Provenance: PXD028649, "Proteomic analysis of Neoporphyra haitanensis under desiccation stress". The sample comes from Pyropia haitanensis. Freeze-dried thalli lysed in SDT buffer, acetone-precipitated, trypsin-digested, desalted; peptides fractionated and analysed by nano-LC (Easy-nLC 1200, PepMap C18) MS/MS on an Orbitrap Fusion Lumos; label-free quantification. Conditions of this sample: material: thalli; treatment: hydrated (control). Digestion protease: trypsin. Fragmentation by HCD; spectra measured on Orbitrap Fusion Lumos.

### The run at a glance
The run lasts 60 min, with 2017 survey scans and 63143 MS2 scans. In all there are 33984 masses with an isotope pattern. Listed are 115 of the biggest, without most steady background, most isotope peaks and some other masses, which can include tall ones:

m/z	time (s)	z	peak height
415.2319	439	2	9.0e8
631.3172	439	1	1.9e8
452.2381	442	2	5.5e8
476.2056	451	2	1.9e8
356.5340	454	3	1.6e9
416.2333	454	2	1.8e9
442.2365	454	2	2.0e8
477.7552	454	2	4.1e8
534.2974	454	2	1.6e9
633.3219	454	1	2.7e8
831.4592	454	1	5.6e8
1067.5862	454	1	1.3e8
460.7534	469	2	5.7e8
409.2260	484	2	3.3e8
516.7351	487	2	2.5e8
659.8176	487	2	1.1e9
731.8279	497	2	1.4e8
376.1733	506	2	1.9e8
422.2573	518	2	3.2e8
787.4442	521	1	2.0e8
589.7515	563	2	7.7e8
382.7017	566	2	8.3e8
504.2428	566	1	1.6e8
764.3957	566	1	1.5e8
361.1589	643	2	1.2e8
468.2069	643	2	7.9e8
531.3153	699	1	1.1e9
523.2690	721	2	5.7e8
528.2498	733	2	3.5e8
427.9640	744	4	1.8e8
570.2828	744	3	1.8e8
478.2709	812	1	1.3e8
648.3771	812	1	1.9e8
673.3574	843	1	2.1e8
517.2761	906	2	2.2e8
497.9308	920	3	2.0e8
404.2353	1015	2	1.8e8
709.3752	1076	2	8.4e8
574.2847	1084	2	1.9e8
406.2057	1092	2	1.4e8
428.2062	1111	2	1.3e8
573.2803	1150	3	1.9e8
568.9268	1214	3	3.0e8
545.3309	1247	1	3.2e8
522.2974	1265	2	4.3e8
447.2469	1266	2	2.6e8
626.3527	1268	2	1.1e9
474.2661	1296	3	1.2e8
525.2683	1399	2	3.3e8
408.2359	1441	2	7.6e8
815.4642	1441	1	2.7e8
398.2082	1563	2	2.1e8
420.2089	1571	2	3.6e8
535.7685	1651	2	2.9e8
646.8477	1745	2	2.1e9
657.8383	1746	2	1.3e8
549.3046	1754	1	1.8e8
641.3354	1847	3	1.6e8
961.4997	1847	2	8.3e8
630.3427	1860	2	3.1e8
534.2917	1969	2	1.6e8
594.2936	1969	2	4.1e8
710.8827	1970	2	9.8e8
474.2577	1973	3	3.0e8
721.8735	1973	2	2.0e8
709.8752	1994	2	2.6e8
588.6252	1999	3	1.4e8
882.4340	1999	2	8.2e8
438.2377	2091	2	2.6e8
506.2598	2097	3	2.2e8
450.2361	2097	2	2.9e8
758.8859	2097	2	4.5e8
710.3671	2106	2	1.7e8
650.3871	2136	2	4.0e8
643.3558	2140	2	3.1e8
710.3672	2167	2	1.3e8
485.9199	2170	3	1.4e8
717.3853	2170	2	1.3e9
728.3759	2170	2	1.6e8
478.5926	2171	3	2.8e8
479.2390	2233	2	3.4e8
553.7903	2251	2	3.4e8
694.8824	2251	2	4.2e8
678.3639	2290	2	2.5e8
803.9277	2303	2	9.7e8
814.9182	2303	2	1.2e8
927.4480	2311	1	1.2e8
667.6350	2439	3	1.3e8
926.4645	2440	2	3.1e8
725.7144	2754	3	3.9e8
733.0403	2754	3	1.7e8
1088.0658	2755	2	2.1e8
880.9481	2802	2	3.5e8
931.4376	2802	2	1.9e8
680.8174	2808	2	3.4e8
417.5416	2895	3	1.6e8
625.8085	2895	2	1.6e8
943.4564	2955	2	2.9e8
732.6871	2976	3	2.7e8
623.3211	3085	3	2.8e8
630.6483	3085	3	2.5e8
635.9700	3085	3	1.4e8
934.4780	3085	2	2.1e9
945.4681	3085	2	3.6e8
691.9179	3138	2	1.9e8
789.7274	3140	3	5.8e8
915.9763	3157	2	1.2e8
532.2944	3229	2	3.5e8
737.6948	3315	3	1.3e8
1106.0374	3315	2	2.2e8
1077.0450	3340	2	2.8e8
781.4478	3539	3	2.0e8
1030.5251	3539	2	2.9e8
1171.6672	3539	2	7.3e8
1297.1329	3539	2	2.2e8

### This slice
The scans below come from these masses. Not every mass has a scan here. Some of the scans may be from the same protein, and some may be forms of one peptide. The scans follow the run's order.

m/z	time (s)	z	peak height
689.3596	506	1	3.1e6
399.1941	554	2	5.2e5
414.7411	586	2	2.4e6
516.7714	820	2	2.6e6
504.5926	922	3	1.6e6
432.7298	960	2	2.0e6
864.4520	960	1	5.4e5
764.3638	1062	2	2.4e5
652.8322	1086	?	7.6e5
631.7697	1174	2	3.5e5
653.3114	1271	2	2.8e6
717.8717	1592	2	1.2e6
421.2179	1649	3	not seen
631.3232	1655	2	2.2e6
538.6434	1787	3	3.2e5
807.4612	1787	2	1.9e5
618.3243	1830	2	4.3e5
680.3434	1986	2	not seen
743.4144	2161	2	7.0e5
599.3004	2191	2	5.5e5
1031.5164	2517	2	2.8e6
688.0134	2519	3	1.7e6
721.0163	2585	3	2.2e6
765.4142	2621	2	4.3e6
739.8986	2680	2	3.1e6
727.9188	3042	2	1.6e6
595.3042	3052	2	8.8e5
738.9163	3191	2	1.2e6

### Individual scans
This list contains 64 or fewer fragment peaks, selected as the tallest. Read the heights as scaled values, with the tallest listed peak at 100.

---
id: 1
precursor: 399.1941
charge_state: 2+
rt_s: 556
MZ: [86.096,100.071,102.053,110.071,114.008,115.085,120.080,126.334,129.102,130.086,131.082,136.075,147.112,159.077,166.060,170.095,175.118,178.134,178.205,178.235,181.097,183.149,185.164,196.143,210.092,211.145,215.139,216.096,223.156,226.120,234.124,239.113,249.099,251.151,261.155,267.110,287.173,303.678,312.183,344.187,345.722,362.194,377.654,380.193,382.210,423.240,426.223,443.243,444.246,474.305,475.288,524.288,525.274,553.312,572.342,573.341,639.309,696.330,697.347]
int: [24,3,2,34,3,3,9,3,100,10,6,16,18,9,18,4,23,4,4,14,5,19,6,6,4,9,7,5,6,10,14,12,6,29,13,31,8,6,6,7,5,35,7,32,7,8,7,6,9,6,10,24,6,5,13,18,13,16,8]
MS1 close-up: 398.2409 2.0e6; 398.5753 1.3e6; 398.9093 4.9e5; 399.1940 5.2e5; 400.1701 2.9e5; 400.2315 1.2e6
Candidate peptides: {"TGDTFTR": "90%"}
Peak identities:
m/z 175.118: y1+ +R
m/z 423.240: y3+ +FT
m/z 524.288: y4+ +T
m/z 639.309: y5+ +D
m/z 696.330: y6+ +G
m/z 159.077: b2+ +TG
m/z 131.082: a2+
m/z 120.080: imm F

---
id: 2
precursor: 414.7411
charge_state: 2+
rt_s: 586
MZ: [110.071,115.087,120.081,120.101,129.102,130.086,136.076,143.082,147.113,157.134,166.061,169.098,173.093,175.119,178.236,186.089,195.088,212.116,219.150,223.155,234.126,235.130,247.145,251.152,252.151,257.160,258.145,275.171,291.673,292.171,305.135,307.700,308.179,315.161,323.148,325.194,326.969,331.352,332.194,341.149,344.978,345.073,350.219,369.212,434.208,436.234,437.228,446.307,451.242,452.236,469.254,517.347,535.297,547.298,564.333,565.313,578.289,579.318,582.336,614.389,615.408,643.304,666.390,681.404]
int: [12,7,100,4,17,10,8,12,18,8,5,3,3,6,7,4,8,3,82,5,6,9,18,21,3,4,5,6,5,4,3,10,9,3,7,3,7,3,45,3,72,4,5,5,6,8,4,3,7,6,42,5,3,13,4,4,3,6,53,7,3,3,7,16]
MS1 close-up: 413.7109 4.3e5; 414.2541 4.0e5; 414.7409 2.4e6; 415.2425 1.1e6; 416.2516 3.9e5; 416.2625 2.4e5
Candidate peptides: {"FVLHGQK": "99%"}
Peak identities:
m/z 147.113: y1+ +K
m/z 275.171: y2+ +Q
m/z 332.194: y3+ +G
m/z 469.254: y4+ +H
m/z 235.130: y4++
m/z 582.336: y5+ +L
m/z 291.673: y5++
m/z 681.404: y6+ +V
m/z 247.145: b2+ +FV
m/z 129.102: y1-H2O+
m/z 130.086: y1-NH3+
m/z 257.160: y2-H2O+
m/z 258.145: y2-NH3+
m/z 451.242: y4-H2O+
m/z 565.313: y5-NH3+
m/z 219.150: a2+
m/z 186.089: int. GQ
m/z 195.088: int. HG
m/z 223.155: int. LH-CO
m/z 251.152: int. LH
m/z 323.148: int. HGQ
m/z 350.219: int. VLH
m/z 436.234: int. LHGQ
m/z 110.071: imm H
m/z 120.081: imm F

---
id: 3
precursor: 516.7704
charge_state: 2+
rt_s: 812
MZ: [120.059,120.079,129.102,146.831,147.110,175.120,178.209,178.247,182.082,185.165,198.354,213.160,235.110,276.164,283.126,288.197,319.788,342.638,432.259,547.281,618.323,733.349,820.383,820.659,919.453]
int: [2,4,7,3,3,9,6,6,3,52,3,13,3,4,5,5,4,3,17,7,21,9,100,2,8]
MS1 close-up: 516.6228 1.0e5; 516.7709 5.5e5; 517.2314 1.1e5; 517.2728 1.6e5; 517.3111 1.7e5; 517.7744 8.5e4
Candidate peptides: {"LVSDADGSLR": "99%"}
Peak identities:
m/z 175.120: y1+ +R
m/z 432.259: y4+ +GSL
m/z 547.281: y5+ +D
m/z 618.323: y6+ +A
m/z 733.349: y7+ +D
m/z 820.383: y8+ +S
m/z 919.453: y9+ +V
m/z 213.160: b2+ +LV
m/z 185.165: a2+

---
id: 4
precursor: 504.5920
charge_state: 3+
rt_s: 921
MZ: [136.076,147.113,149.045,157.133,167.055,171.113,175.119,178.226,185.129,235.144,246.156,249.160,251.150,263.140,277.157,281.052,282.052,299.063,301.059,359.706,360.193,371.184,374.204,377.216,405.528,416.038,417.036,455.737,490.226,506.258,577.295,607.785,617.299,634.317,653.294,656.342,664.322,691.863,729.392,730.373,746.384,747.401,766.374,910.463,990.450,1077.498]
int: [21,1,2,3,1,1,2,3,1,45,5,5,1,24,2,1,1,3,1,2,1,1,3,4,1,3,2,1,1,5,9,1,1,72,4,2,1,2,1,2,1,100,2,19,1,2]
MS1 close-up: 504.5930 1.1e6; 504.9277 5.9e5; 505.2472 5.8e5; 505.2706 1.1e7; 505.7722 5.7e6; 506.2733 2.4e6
Candidate peptides: {"ALLHSSHLYEDAR": "90%"}
Peak identities:
m/z 175.119: y1+ +R
m/z 246.156: y2+ +A
m/z 490.226: y4+ +ED
m/z 653.294: y5+ +Y
m/z 766.374: y6+ +L
m/z 1077.498: y9+ +SSH
m/z 607.785: y10++ +H
m/z 664.322: y11++ +L
m/z 185.129: b2+ +AL
m/z 157.133: a2+
m/z 136.076: imm Y
Another precursor seems to contribute: VYLGAETTR/2 at m/z 505.27, with b2+ 263.140, y3+ 377.216, y4+ 506.258, y5+ 577.295, y6+ 634.317, y7+ 747.401, y8+ 910.463

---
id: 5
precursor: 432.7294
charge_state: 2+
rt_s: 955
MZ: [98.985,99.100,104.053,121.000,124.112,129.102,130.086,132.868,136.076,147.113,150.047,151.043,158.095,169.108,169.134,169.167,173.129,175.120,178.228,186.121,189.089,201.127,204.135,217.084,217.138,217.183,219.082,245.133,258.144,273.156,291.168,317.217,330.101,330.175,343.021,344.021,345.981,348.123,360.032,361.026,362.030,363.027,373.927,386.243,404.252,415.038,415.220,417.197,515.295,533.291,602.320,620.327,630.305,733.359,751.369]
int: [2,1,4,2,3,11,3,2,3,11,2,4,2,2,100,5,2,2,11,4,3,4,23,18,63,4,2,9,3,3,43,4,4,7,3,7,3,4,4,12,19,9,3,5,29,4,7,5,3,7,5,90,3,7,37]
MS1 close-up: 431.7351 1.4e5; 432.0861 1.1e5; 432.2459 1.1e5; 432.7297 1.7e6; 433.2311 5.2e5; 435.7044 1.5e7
Candidate peptides: {"LMSELSGK": "99%"}
Peak identities:
m/z 147.113: y1+ +K
m/z 204.135: y2+ +G
m/z 291.168: y3+ +S
m/z 404.252: y4+ +L
m/z 533.291: y5+ +E
m/z 620.327: y6+ +S
m/z 751.369: y7+ +M
m/z 245.133: b2+ +LM
m/z 129.102: y1-H2O+
m/z 130.086: y1-NH3+
m/z 273.156: y3-H2O+
m/z 386.243: y4-H2O+
m/z 258.144: y5-H2O++
m/z 602.320: y6-H2O+
m/z 733.359: y7-H2O+
m/z 217.138: a2+
m/z 189.089: int. SE-CO
m/z 217.084: int. SE
m/z 219.082: int. MS
m/z 348.123: int. MSE
m/z 417.197: int. SELS
m/z 104.053: imm M

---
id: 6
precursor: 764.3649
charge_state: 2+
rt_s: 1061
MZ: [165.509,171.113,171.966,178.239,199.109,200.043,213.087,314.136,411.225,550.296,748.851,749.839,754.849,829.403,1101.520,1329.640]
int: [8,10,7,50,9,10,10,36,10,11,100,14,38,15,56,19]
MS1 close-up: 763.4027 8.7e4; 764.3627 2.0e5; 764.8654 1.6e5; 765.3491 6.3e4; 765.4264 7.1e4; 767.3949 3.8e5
Candidate peptides: {"TPDIGGSATTTDYTK": "90%"}
Peak identities:
m/z 411.225: y3+ +YTK
m/z 829.403: y7+
m/z 1101.520: y11+
m/z 1329.640: y13+ +DI
m/z 199.109: b2+ +TP
m/z 314.136: b3+ +D
m/z 171.113: a2+

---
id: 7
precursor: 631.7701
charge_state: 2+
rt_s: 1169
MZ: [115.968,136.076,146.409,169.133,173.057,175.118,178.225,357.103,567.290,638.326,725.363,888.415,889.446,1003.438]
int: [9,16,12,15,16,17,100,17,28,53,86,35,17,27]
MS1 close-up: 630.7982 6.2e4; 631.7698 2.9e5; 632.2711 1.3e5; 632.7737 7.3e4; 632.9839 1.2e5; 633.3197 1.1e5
Candidate peptides: {"DGSDYSASSFAR": "99%"}
Peak identities:
m/z 175.118: y1+ +R
m/z 567.290: y5+
m/z 638.326: y6+ +A
m/z 725.363: y7+ +S
m/z 888.415: y8+ +Y
m/z 1003.438: y9+ +D
m/z 173.057: b2+ +DG
m/z 357.103: b4-H2O+
m/z 136.076: imm Y

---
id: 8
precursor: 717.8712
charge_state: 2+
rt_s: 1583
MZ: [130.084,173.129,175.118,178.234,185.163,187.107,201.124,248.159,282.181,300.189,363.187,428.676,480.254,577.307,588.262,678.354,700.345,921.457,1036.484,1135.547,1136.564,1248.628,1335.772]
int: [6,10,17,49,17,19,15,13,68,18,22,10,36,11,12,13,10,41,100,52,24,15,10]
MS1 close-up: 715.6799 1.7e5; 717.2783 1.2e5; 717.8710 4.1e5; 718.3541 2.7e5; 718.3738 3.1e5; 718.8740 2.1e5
Candidate peptides: {"VSLVDGGETTIDTK": "99%"}
Peak identities:
m/z 248.159: y2+ +TK
m/z 363.187: y3+ +D
m/z 678.354: y6+ +TTI
m/z 921.457: y9+ +GGE
m/z 1036.484: y10+ +D
m/z 1135.547: y11+ +V
m/z 1248.628: y12+ +L
m/z 187.107: b2+ +VS
m/z 300.189: b3+ +L
m/z 130.084: y1-NH3+
m/z 282.181: b3-H2O+
m/z 173.129: int. SL-CO
m/z 201.124: int. SL

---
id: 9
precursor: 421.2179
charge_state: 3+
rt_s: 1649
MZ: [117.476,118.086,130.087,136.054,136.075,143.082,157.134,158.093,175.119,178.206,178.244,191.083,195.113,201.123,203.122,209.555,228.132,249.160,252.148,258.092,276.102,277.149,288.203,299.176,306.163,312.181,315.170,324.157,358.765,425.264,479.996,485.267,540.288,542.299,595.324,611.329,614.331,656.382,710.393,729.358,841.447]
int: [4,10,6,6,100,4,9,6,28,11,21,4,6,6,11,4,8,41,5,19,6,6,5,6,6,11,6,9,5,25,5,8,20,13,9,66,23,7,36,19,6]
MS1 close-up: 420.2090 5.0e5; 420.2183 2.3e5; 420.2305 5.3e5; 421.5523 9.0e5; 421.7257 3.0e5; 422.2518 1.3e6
Candidate peptides: {"YIGSMVADIHR": "99%"}
Peak identities:
m/z 175.119: y1+ +R
m/z 312.181: y2+ +H
m/z 425.264: y3+ +I
m/z 540.288: y4+ +D
m/z 611.329: y5+ +A
m/z 306.163: y5++
m/z 710.393: y6+ +V
m/z 841.447: y7+ +M
m/z 277.149: b2+ +YI
m/z 158.093: y1-NH3+
m/z 249.160: a2+
m/z 258.092: int. GSM-H2O
m/z 276.102: int. GSM
m/z 136.075: imm Y

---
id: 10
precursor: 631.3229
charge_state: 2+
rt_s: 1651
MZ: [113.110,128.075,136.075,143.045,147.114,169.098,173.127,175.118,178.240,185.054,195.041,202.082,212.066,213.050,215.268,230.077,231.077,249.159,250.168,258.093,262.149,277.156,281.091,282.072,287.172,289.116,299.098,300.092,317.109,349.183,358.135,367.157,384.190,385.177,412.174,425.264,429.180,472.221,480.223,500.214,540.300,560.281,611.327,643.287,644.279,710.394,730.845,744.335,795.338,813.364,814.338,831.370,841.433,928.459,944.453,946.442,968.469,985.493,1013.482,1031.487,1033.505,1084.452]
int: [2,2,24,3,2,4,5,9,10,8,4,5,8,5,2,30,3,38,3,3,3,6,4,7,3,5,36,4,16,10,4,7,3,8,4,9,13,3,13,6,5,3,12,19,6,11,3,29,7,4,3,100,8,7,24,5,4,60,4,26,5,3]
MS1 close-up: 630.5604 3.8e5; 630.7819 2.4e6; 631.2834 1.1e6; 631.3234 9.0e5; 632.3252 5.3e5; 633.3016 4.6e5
Same neutral mass as scan 9, at another charge and at about the same time. Recurring here: that scan's b2+, y1+, y3+, y5+, y6+ and y7+.
Candidate peptides: {"YIGSMVADIHR": "99%"}
Peak identities:
m/z 175.118: y1+ +R
m/z 425.264: y3+ +IH
m/z 611.327: y5+ +AD
m/z 710.394: y6+ +V
m/z 841.433: y7+ +M
m/z 928.459: y8+ +S
m/z 985.493: y9+ +G
m/z 277.156: b2+ +YI
m/z 968.469: y9-NH3+
m/z 249.159: a2+
m/z 136.075: imm Y
Another precursor seems to contribute: DNSLSTYMSSR/2 at m/z 630.78, with b2+ 230.077, y2+ 262.149, b3+ 317.109, y3+ 349.183, y4+ 480.223, y5+ 643.287, y6+ 744.335, y7+ 831.370, y8+ 944.453, y9+ 1031.487

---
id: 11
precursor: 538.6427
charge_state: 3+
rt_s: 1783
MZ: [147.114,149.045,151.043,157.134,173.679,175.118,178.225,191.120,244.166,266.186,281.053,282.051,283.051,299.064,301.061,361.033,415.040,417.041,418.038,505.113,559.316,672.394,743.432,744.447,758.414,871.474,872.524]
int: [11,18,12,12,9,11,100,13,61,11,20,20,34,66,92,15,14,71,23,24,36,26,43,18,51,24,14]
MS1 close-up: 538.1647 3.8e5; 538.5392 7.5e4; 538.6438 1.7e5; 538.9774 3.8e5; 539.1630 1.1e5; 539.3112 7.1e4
Candidate peptides: {"KVITSDGGIALSEVPK": "90%"}
Peak identities:
m/z 147.114: y1+ +K
m/z 244.166: y2+ +P
m/z 559.316: y5+ +SEV
m/z 672.394: y6+ +L
m/z 743.432: y7+ +A
m/z 758.414: b8+
m/z 871.474: b9+ +I

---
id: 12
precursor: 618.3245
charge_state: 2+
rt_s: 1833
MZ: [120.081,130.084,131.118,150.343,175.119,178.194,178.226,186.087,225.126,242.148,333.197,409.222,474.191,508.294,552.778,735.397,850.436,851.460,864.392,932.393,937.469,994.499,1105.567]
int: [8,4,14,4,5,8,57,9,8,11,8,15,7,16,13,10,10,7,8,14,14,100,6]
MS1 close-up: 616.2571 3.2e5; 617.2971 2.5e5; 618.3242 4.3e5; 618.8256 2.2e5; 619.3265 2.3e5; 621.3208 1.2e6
Candidate peptides: {"LQGSDNIVSFR": "99%"}
Peak identities:
m/z 175.119: y1+ +R
m/z 409.222: y3+ +SF
m/z 508.294: y4+ +V
m/z 850.436: y7+ +DNI
m/z 937.469: y8+ +S
m/z 994.499: y9+ +G
m/z 242.148: b2+ +LQ
m/z 552.778: y10-H2O++
m/z 225.126: b2-NH3+
m/z 186.087: int. QG
m/z 120.081: imm F

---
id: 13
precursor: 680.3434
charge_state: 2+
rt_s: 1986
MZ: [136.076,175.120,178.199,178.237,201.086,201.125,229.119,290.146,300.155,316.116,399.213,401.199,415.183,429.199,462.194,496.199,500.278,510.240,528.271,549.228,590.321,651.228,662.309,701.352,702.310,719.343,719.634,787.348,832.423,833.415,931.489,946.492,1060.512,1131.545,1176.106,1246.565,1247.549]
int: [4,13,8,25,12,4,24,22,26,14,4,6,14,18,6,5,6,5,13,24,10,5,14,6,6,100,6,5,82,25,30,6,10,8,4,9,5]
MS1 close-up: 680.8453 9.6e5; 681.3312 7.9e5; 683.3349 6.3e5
Candidate peptides: {"LDAEVIGISGDDR": "99%"}
Peak identities:
m/z 175.120: y1+ +R
m/z 290.146: y2+ +D
m/z 462.194: y4+ +GD
m/z 549.228: y5+ +S
m/z 662.309: y6+ +I
m/z 719.343: y7+ +G
m/z 832.423: y8+ +I
m/z 931.489: y9+ +V
m/z 1060.512: y10+ +E
m/z 1131.545: y11+ +A
m/z 229.119: b2+ +LD
m/z 300.155: b3+ +A
m/z 429.199: b4+ +E
m/z 528.271: b5+ +V
m/z 702.310: y7-NH3+
m/z 201.125: a2+
m/z 201.086: int. AE
m/z 316.116: int. DAE
m/z 415.183: int. DAEV

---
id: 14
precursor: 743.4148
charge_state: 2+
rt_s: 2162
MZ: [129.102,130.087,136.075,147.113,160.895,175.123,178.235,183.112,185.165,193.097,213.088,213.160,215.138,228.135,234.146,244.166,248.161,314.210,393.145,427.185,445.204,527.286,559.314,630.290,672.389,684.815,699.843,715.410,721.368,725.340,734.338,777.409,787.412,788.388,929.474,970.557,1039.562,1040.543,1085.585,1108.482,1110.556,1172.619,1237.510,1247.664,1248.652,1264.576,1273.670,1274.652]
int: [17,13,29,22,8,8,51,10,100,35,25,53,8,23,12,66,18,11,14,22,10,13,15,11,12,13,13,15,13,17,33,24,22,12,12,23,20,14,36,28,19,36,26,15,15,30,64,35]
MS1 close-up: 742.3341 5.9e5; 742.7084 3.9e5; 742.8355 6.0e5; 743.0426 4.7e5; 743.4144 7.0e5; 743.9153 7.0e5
Relative to scan 11, this peptide measures about 128.09 Da lighter. Recurring here: that scan's y1+, y2+, y5+ and y6+.
Candidate peptides: {"VITSDGGIALSEVPK": "99%"}
Peak identities:
m/z 147.113: y1+ +K
m/z 244.166: y2+ +P
m/z 559.314: y5+ +SEV
m/z 672.389: y6+ +L
m/z 970.557: y10+
m/z 1085.585: y11+ +D
m/z 1172.619: y12+ +S
m/z 1273.670: y13+ +T
m/z 213.160: b2+ +VI
m/z 314.210: b3+ +T
m/z 129.102: y1-H2O+
m/z 130.087: y1-NH3+
m/z 185.165: a2+
m/z 228.135: int. GGI

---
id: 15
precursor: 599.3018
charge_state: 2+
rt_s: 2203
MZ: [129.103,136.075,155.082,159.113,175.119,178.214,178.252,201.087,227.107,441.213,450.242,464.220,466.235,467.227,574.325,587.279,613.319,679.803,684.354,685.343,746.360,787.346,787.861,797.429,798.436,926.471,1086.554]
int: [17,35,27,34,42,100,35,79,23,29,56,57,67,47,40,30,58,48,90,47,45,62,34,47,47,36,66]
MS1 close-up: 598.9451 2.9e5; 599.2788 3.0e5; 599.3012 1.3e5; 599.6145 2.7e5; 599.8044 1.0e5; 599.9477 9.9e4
Candidate peptides: {"EAAELAYFGAR": "99%"}
Peak identities:
m/z 175.119: y1+ +R
m/z 450.242: y4+ +FGA
m/z 613.319: y5+ +Y
m/z 684.354: y6+ +A
m/z 797.429: y7+ +L
m/z 926.471: y8+ +E
m/z 201.087: b2+ +EA
m/z 136.075: imm Y
m/z 798.436: y7+ 13C

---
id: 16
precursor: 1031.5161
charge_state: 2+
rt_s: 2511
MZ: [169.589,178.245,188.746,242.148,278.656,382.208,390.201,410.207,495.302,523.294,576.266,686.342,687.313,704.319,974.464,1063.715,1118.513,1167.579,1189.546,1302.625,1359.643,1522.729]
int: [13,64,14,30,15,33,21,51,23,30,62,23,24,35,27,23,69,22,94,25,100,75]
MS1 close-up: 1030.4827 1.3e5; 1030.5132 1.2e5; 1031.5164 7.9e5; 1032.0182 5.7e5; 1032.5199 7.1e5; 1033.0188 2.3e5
Candidate peptides: {"AGIANLYGLAGSGNVQGEDQK": "99%"}
Peak identities:
m/z 390.201: y3+ +DQK
m/z 576.266: y5+ +GE
m/z 704.319: y6+ +Q
m/z 974.464: y9+ +GNV
m/z 1118.513: y11+ +GS
m/z 1189.546: y12+ +A
m/z 1302.625: y13+ +L
m/z 1359.643: y14+ +G
m/z 1522.729: y15+ +Y
m/z 242.148: b3+ +AGI
m/z 410.207: b5-NH3+
m/z 523.294: b6-NH3+
m/z 686.342: b7-NH3+

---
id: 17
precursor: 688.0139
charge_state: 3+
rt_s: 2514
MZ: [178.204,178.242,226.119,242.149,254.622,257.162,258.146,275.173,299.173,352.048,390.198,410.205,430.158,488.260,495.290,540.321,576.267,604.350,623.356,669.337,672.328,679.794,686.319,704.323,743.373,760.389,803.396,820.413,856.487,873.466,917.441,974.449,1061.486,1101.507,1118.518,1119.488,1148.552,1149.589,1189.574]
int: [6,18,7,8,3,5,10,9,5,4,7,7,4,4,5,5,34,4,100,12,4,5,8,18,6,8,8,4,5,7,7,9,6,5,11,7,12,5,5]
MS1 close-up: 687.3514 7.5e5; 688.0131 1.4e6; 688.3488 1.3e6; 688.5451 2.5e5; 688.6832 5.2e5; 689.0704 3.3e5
The same neutral mass as scan 16, in a different charge state and at about the same time. Recurring here: scan 16's b3+, y3+, y5+, y6+, y9+ and y11+.
Candidate peptides: {"AGIANLYGLAGSGNVQGEDQK": "99%"}
Peak identities:
m/z 275.173: y2+ +QK
m/z 390.198: y3+ +D
m/z 576.267: y5+ +GE
m/z 704.323: y6+ +Q
m/z 803.396: y7+ +V
m/z 917.441: y8+ +N
m/z 974.449: y9+ +G
m/z 1061.486: y10+ +S
m/z 1118.518: y11+ +G
m/z 242.149: b3+ +AGI
m/z 540.321: b6+ +ANL
m/z 760.389: b8+ +YG
m/z 873.466: b9+ +L
m/z 257.162: y2-H2O+
m/z 258.146: y2-NH3+
m/z 686.319: y6-H2O+
m/z 410.205: b5-NH3+
m/z 743.373: b8-NH3+
m/z 299.173: int. IAN
m/z 430.158: int. QGED

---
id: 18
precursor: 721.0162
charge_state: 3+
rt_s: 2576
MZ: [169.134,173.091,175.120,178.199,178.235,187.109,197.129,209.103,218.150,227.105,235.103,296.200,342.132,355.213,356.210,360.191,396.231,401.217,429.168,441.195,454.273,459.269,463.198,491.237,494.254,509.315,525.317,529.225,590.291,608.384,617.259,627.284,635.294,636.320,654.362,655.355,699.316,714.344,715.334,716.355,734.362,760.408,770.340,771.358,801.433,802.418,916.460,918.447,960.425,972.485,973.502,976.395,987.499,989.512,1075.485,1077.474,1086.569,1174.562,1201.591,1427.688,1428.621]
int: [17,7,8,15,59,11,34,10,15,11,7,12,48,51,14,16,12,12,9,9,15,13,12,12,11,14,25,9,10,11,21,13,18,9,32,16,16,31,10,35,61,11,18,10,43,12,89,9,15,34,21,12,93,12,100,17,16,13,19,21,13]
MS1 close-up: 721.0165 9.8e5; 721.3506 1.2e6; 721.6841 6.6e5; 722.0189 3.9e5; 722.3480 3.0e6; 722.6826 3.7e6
Candidate peptides: {"VPVYMGSPEDVADFEAVHAK": "98%"}
Peak identities:
m/z 218.150: y2+ +AK
m/z 355.213: y3+ +H
m/z 454.273: y4+ +V
m/z 525.317: y5+ +A
m/z 654.362: y6+ +E
m/z 801.433: y7+ +F
m/z 401.217: y7++
m/z 916.460: y8+ +D
m/z 987.499: y9+ +A
m/z 494.254: y9++
m/z 1086.569: y10+ +V
m/z 1201.591: y11+ +D
m/z 1427.688: y13+ +PE
m/z 714.344: y13++
m/z 197.129: b2+ +VP
m/z 296.200: b3+ +V
m/z 459.269: b4+ +Y
m/z 734.362: b7+ +MGS
m/z 1075.485: b10+ +PED
m/z 1174.562: b11+ +V
m/z 716.355: b7-H2O+
m/z 169.134: a2+
m/z 715.334: precursor-NH3+++
m/z 209.103: int. HA
m/z 227.105: int. PE
m/z 342.132: int. PED
m/z 429.168: int. SPED
m/z 491.237: int. PVYM
m/z 635.294: int. PVYMGS

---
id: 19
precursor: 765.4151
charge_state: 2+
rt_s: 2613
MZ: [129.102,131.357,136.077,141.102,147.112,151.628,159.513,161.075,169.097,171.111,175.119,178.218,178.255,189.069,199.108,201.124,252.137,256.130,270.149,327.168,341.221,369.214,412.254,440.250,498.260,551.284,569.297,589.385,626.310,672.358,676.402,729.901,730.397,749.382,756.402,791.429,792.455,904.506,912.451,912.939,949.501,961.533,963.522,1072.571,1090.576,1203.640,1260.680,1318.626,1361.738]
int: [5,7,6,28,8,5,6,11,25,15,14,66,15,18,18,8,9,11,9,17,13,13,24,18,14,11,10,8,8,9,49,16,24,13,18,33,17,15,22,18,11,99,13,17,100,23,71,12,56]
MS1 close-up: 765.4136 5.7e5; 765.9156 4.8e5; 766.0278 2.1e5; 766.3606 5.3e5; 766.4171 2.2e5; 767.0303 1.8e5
Candidate peptides: {"APTGLEGLDSVTLTR": "99%"}
Peak identities:
m/z 175.119: y1+ +R
m/z 676.402: y6+
m/z 791.429: y7+ +D
m/z 904.506: y8+ +L
m/z 961.533: y9+ +G
m/z 1090.576: y10+ +E
m/z 1203.640: y11+ +L
m/z 1260.680: y12+ +G
m/z 1361.738: y13+ +T
m/z 729.901: y14++ +P
m/z 169.097: b2+ +AP
m/z 270.149: b3+ +T
m/z 327.168: b4+ +G
m/z 440.250: b5+ +L
m/z 569.297: b6+ +E
m/z 626.310: b7+ +G
m/z 1072.571: y10-H2O+
m/z 672.358: y13-H2O++
m/z 252.137: b3-H2O+
m/z 551.284: b6-H2O+
m/z 141.102: a2+
m/z 412.254: a5+
m/z 756.402: precursor-H2O++
m/z 171.111: int. GL
m/z 199.108: int. PT
m/z 201.124: int. VT
m/z 256.130: int. PTG
m/z 369.214: int. PTGL
m/z 498.260: int. PTGLE
m/z 730.397: y14++ 13C

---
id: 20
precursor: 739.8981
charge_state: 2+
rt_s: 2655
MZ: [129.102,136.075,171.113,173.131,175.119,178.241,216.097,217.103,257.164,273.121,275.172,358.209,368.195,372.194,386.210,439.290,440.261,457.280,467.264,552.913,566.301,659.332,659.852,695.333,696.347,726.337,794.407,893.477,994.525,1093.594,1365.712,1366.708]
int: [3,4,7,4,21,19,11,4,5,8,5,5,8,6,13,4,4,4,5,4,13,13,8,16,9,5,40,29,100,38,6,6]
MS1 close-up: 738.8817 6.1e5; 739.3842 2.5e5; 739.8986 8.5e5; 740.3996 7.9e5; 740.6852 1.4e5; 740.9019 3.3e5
Candidate peptides: {"LGSQVTVVEYLDR": "99%"}
Peak identities:
m/z 175.119: y1+ +R
m/z 566.301: y4+ +YLD
m/z 695.333: y5+ +E
m/z 794.407: y6+ +V
m/z 893.477: y7+ +V
m/z 994.525: y8+ +T
m/z 1093.594: y9+ +V
m/z 1365.712: y12+ +GSQ
m/z 171.113: b2+ +LG
m/z 386.210: b4+ +SQ
m/z 273.121: y2-NH3+
m/z 368.195: b4-H2O+
m/z 467.264: b5-H2O+
m/z 358.209: a4+
m/z 216.097: int. SQ
m/z 136.075: imm Y
m/z 217.103: int. SQ 13C
m/z 1366.708: y12+ 13C

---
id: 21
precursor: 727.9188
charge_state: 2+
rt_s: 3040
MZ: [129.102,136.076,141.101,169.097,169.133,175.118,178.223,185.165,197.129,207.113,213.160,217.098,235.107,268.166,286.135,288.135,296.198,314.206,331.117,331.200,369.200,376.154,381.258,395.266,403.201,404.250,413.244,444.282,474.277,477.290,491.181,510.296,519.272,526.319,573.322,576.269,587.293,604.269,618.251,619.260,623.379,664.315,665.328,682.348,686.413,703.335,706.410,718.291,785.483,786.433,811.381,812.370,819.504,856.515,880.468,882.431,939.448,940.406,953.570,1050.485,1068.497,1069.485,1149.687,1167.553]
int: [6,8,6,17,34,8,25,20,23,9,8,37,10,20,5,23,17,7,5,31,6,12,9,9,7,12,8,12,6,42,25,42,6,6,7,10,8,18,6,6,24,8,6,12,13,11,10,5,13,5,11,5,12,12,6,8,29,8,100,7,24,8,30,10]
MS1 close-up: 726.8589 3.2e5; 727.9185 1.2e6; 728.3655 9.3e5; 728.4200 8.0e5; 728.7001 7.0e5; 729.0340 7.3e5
Candidate peptides: {"FSAPVPAVLEIPSK": "99%"}
Peak identities:
m/z 331.200: y3+ +PSK
m/z 444.282: y4+ +I
m/z 573.322: y5+ +E
m/z 686.413: y6+ +L
m/z 785.483: y7+ +V
m/z 856.515: y8+ +A
m/z 953.570: y9+ +P
m/z 477.290: y9++
m/z 1149.687: y11+ +PV
m/z 235.107: b2+ +FS
m/z 403.201: b4+ +AP
m/z 129.102: y1-H2O+
m/z 217.098: b2-H2O+
m/z 288.135: b3-H2O+
m/z 207.113: a2+
m/z 268.166: int. APV
m/z 510.296: int. PAVLE
m/z 623.379: int. PAVLEI

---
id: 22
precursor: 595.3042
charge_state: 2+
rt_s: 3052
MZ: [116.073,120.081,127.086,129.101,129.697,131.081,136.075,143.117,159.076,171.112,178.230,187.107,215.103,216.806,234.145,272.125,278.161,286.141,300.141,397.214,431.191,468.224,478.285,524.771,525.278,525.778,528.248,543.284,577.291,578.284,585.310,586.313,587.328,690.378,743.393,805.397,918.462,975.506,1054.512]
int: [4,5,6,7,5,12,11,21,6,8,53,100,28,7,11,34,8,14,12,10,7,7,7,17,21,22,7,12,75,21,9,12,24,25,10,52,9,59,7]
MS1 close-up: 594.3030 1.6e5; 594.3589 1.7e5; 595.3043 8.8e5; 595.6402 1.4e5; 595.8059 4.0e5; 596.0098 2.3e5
Candidate peptides: {"DVGIDLPAMMK": "99%"}
Peak identities:
m/z 577.291: y5+
m/z 690.378: y6+ +L
m/z 805.397: y7+ +D
m/z 975.506: y9+ +GI
m/z 215.103: b2+ +DV
m/z 272.125: b3+ +G
m/z 129.101: y1-H2O+
m/z 187.107: a2+
m/z 143.117: int. GI-CO
m/z 171.112: int. GI
m/z 286.141: int. GID
m/z 300.141: int. PAM

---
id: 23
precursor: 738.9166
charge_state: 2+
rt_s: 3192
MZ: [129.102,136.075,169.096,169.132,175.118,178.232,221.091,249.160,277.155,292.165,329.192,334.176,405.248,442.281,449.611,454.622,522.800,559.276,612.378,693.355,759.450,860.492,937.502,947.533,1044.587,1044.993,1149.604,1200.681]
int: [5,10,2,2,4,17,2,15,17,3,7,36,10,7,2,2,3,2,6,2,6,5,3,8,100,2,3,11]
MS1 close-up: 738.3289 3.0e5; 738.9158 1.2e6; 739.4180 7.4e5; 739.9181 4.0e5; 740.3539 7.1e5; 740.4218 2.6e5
Candidate peptides: {"LYGVPSTFGILPGR": "99%"}
Peak identities:
m/z 175.118: y1+ +R
m/z 329.192: y3+ +PG
m/z 442.281: y4+ +L
m/z 612.378: y6+ +GI
m/z 759.450: y7+ +F
m/z 860.492: y8+ +T
m/z 947.533: y9+ +S
m/z 1044.587: y10+ +P
m/z 522.800: y10++
m/z 1200.681: y12+ +GV
m/z 277.155: b2+ +LY
m/z 334.176: b3+ +G
m/z 249.160: a2+
m/z 221.091: int. YG
m/z 136.075: imm Y

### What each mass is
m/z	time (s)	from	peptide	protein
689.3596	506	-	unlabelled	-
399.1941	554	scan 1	TGDTFTR	Uncharacterized protein (A0ACC3BN99)
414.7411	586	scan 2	FVLHGQK	fructose-bisphosphatase (A0A0A1ED22)
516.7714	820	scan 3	LVSDADGSLR	Uncharacterized protein (A0ACC3CJ65)
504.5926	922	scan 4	ALLHSSHLYEDAR	Uncharacterized protein (A0ACC3CJ65)
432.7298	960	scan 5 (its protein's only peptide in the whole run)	LMSELSGK	Uncharacterized protein (A0ACC3C5N4) (rests on one peptide)
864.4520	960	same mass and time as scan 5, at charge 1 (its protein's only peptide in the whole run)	LMSELSGK	Uncharacterized protein (A0ACC3C5N4) (rests on one peptide)
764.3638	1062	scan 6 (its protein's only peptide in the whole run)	TPDIGGSATTTDYTK	Uncharacterized protein (A0ACC3BSN9) (rests on one peptide)
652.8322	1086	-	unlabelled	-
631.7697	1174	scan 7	DGSDYSASSFAR	Uncharacterized protein (A0ACC3BN99)
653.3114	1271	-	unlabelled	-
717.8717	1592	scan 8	VSLVDGGETTIDTK	Uncharacterized protein (A0ACC3CJ65)
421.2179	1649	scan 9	YIGSMVADIHR	fructose-bisphosphatase (A0A0A1ED22)
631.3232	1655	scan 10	YIGSMVADIHR	fructose-bisphosphatase (A0A0A1ED22)
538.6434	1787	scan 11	KVITSDGGIALSEVPK	Uncharacterized protein (A0ACC3CJ65)
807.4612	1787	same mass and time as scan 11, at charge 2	KVITSDGGIALSEVPK	Uncharacterized protein (A0ACC3CJ65)
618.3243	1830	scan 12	LQGSDNIVSFR	Uncharacterized protein (A0ACC3BN99)
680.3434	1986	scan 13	LDAEVIGISGDDR	Uncharacterized protein (A0ACC3CJ65)
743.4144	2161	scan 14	VITSDGGIALSEVPK	Uncharacterized protein (A0ACC3CJ65)
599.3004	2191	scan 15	EAAELAYFGAR	Uncharacterized protein (A0ACC3BN99)
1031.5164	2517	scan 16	AGIANLYGLAGSGNVQGEDQK	fructose-bisphosphatase (A0A0A1ED22)
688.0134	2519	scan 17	AGIANLYGLAGSGNVQGEDQK	fructose-bisphosphatase (A0A0A1ED22)
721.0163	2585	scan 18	VPVYMGSPEDVADFEAVHAK	fructose-bisphosphatase (A0A0A1ED22)
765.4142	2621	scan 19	APTGLEGLDSVTLTR	fructose-bisphosphatase (A0A0A1ED22)
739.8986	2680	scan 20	LGSQVTVVEYLDR	Uncharacterized protein (A0ACC3CJ65)
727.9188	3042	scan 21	FSAPVPAVLEIPSK	Uncharacterized protein (A0ACC3BTQ2)
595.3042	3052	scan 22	DVGIDLPAMMK	Uncharacterized protein (A0ACC3CJ65)
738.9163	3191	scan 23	LYGVPSTFGILPGR	Uncharacterized protein (A0ACC3CJ65)

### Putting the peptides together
- Scans 1, 7, 12 and 15: 4 peptides of Uncharacterized protein (I4F81_001999, A0ACC3BN99, Pyropia yezoensis). These scans cover residues 872-883, 920-930, 1319-1325 and 1468-1478 of its 1522 residues.
- Scans 2, 9, 10, 16, 17, 18 and 19: 5 peptides of fructose-bisphosphatase (A0A0A1ED22, Pyropia haitanensis). These scans cover residues 21-42, 72-92, 272-282 and 342-361 of its 366 residues.
- Scans 3, 4, 8, 11, 13, 14, 20, 22 and 23: 9 peptides of Uncharacterized protein (I4F81_012605, A0ACC3CJ65, Pyropia yezoensis). These scans cover residues 130-142, 156-165, 167-180, 396-408, 420-430, 474-487, 509-524 and 545-557 of its 821 residues.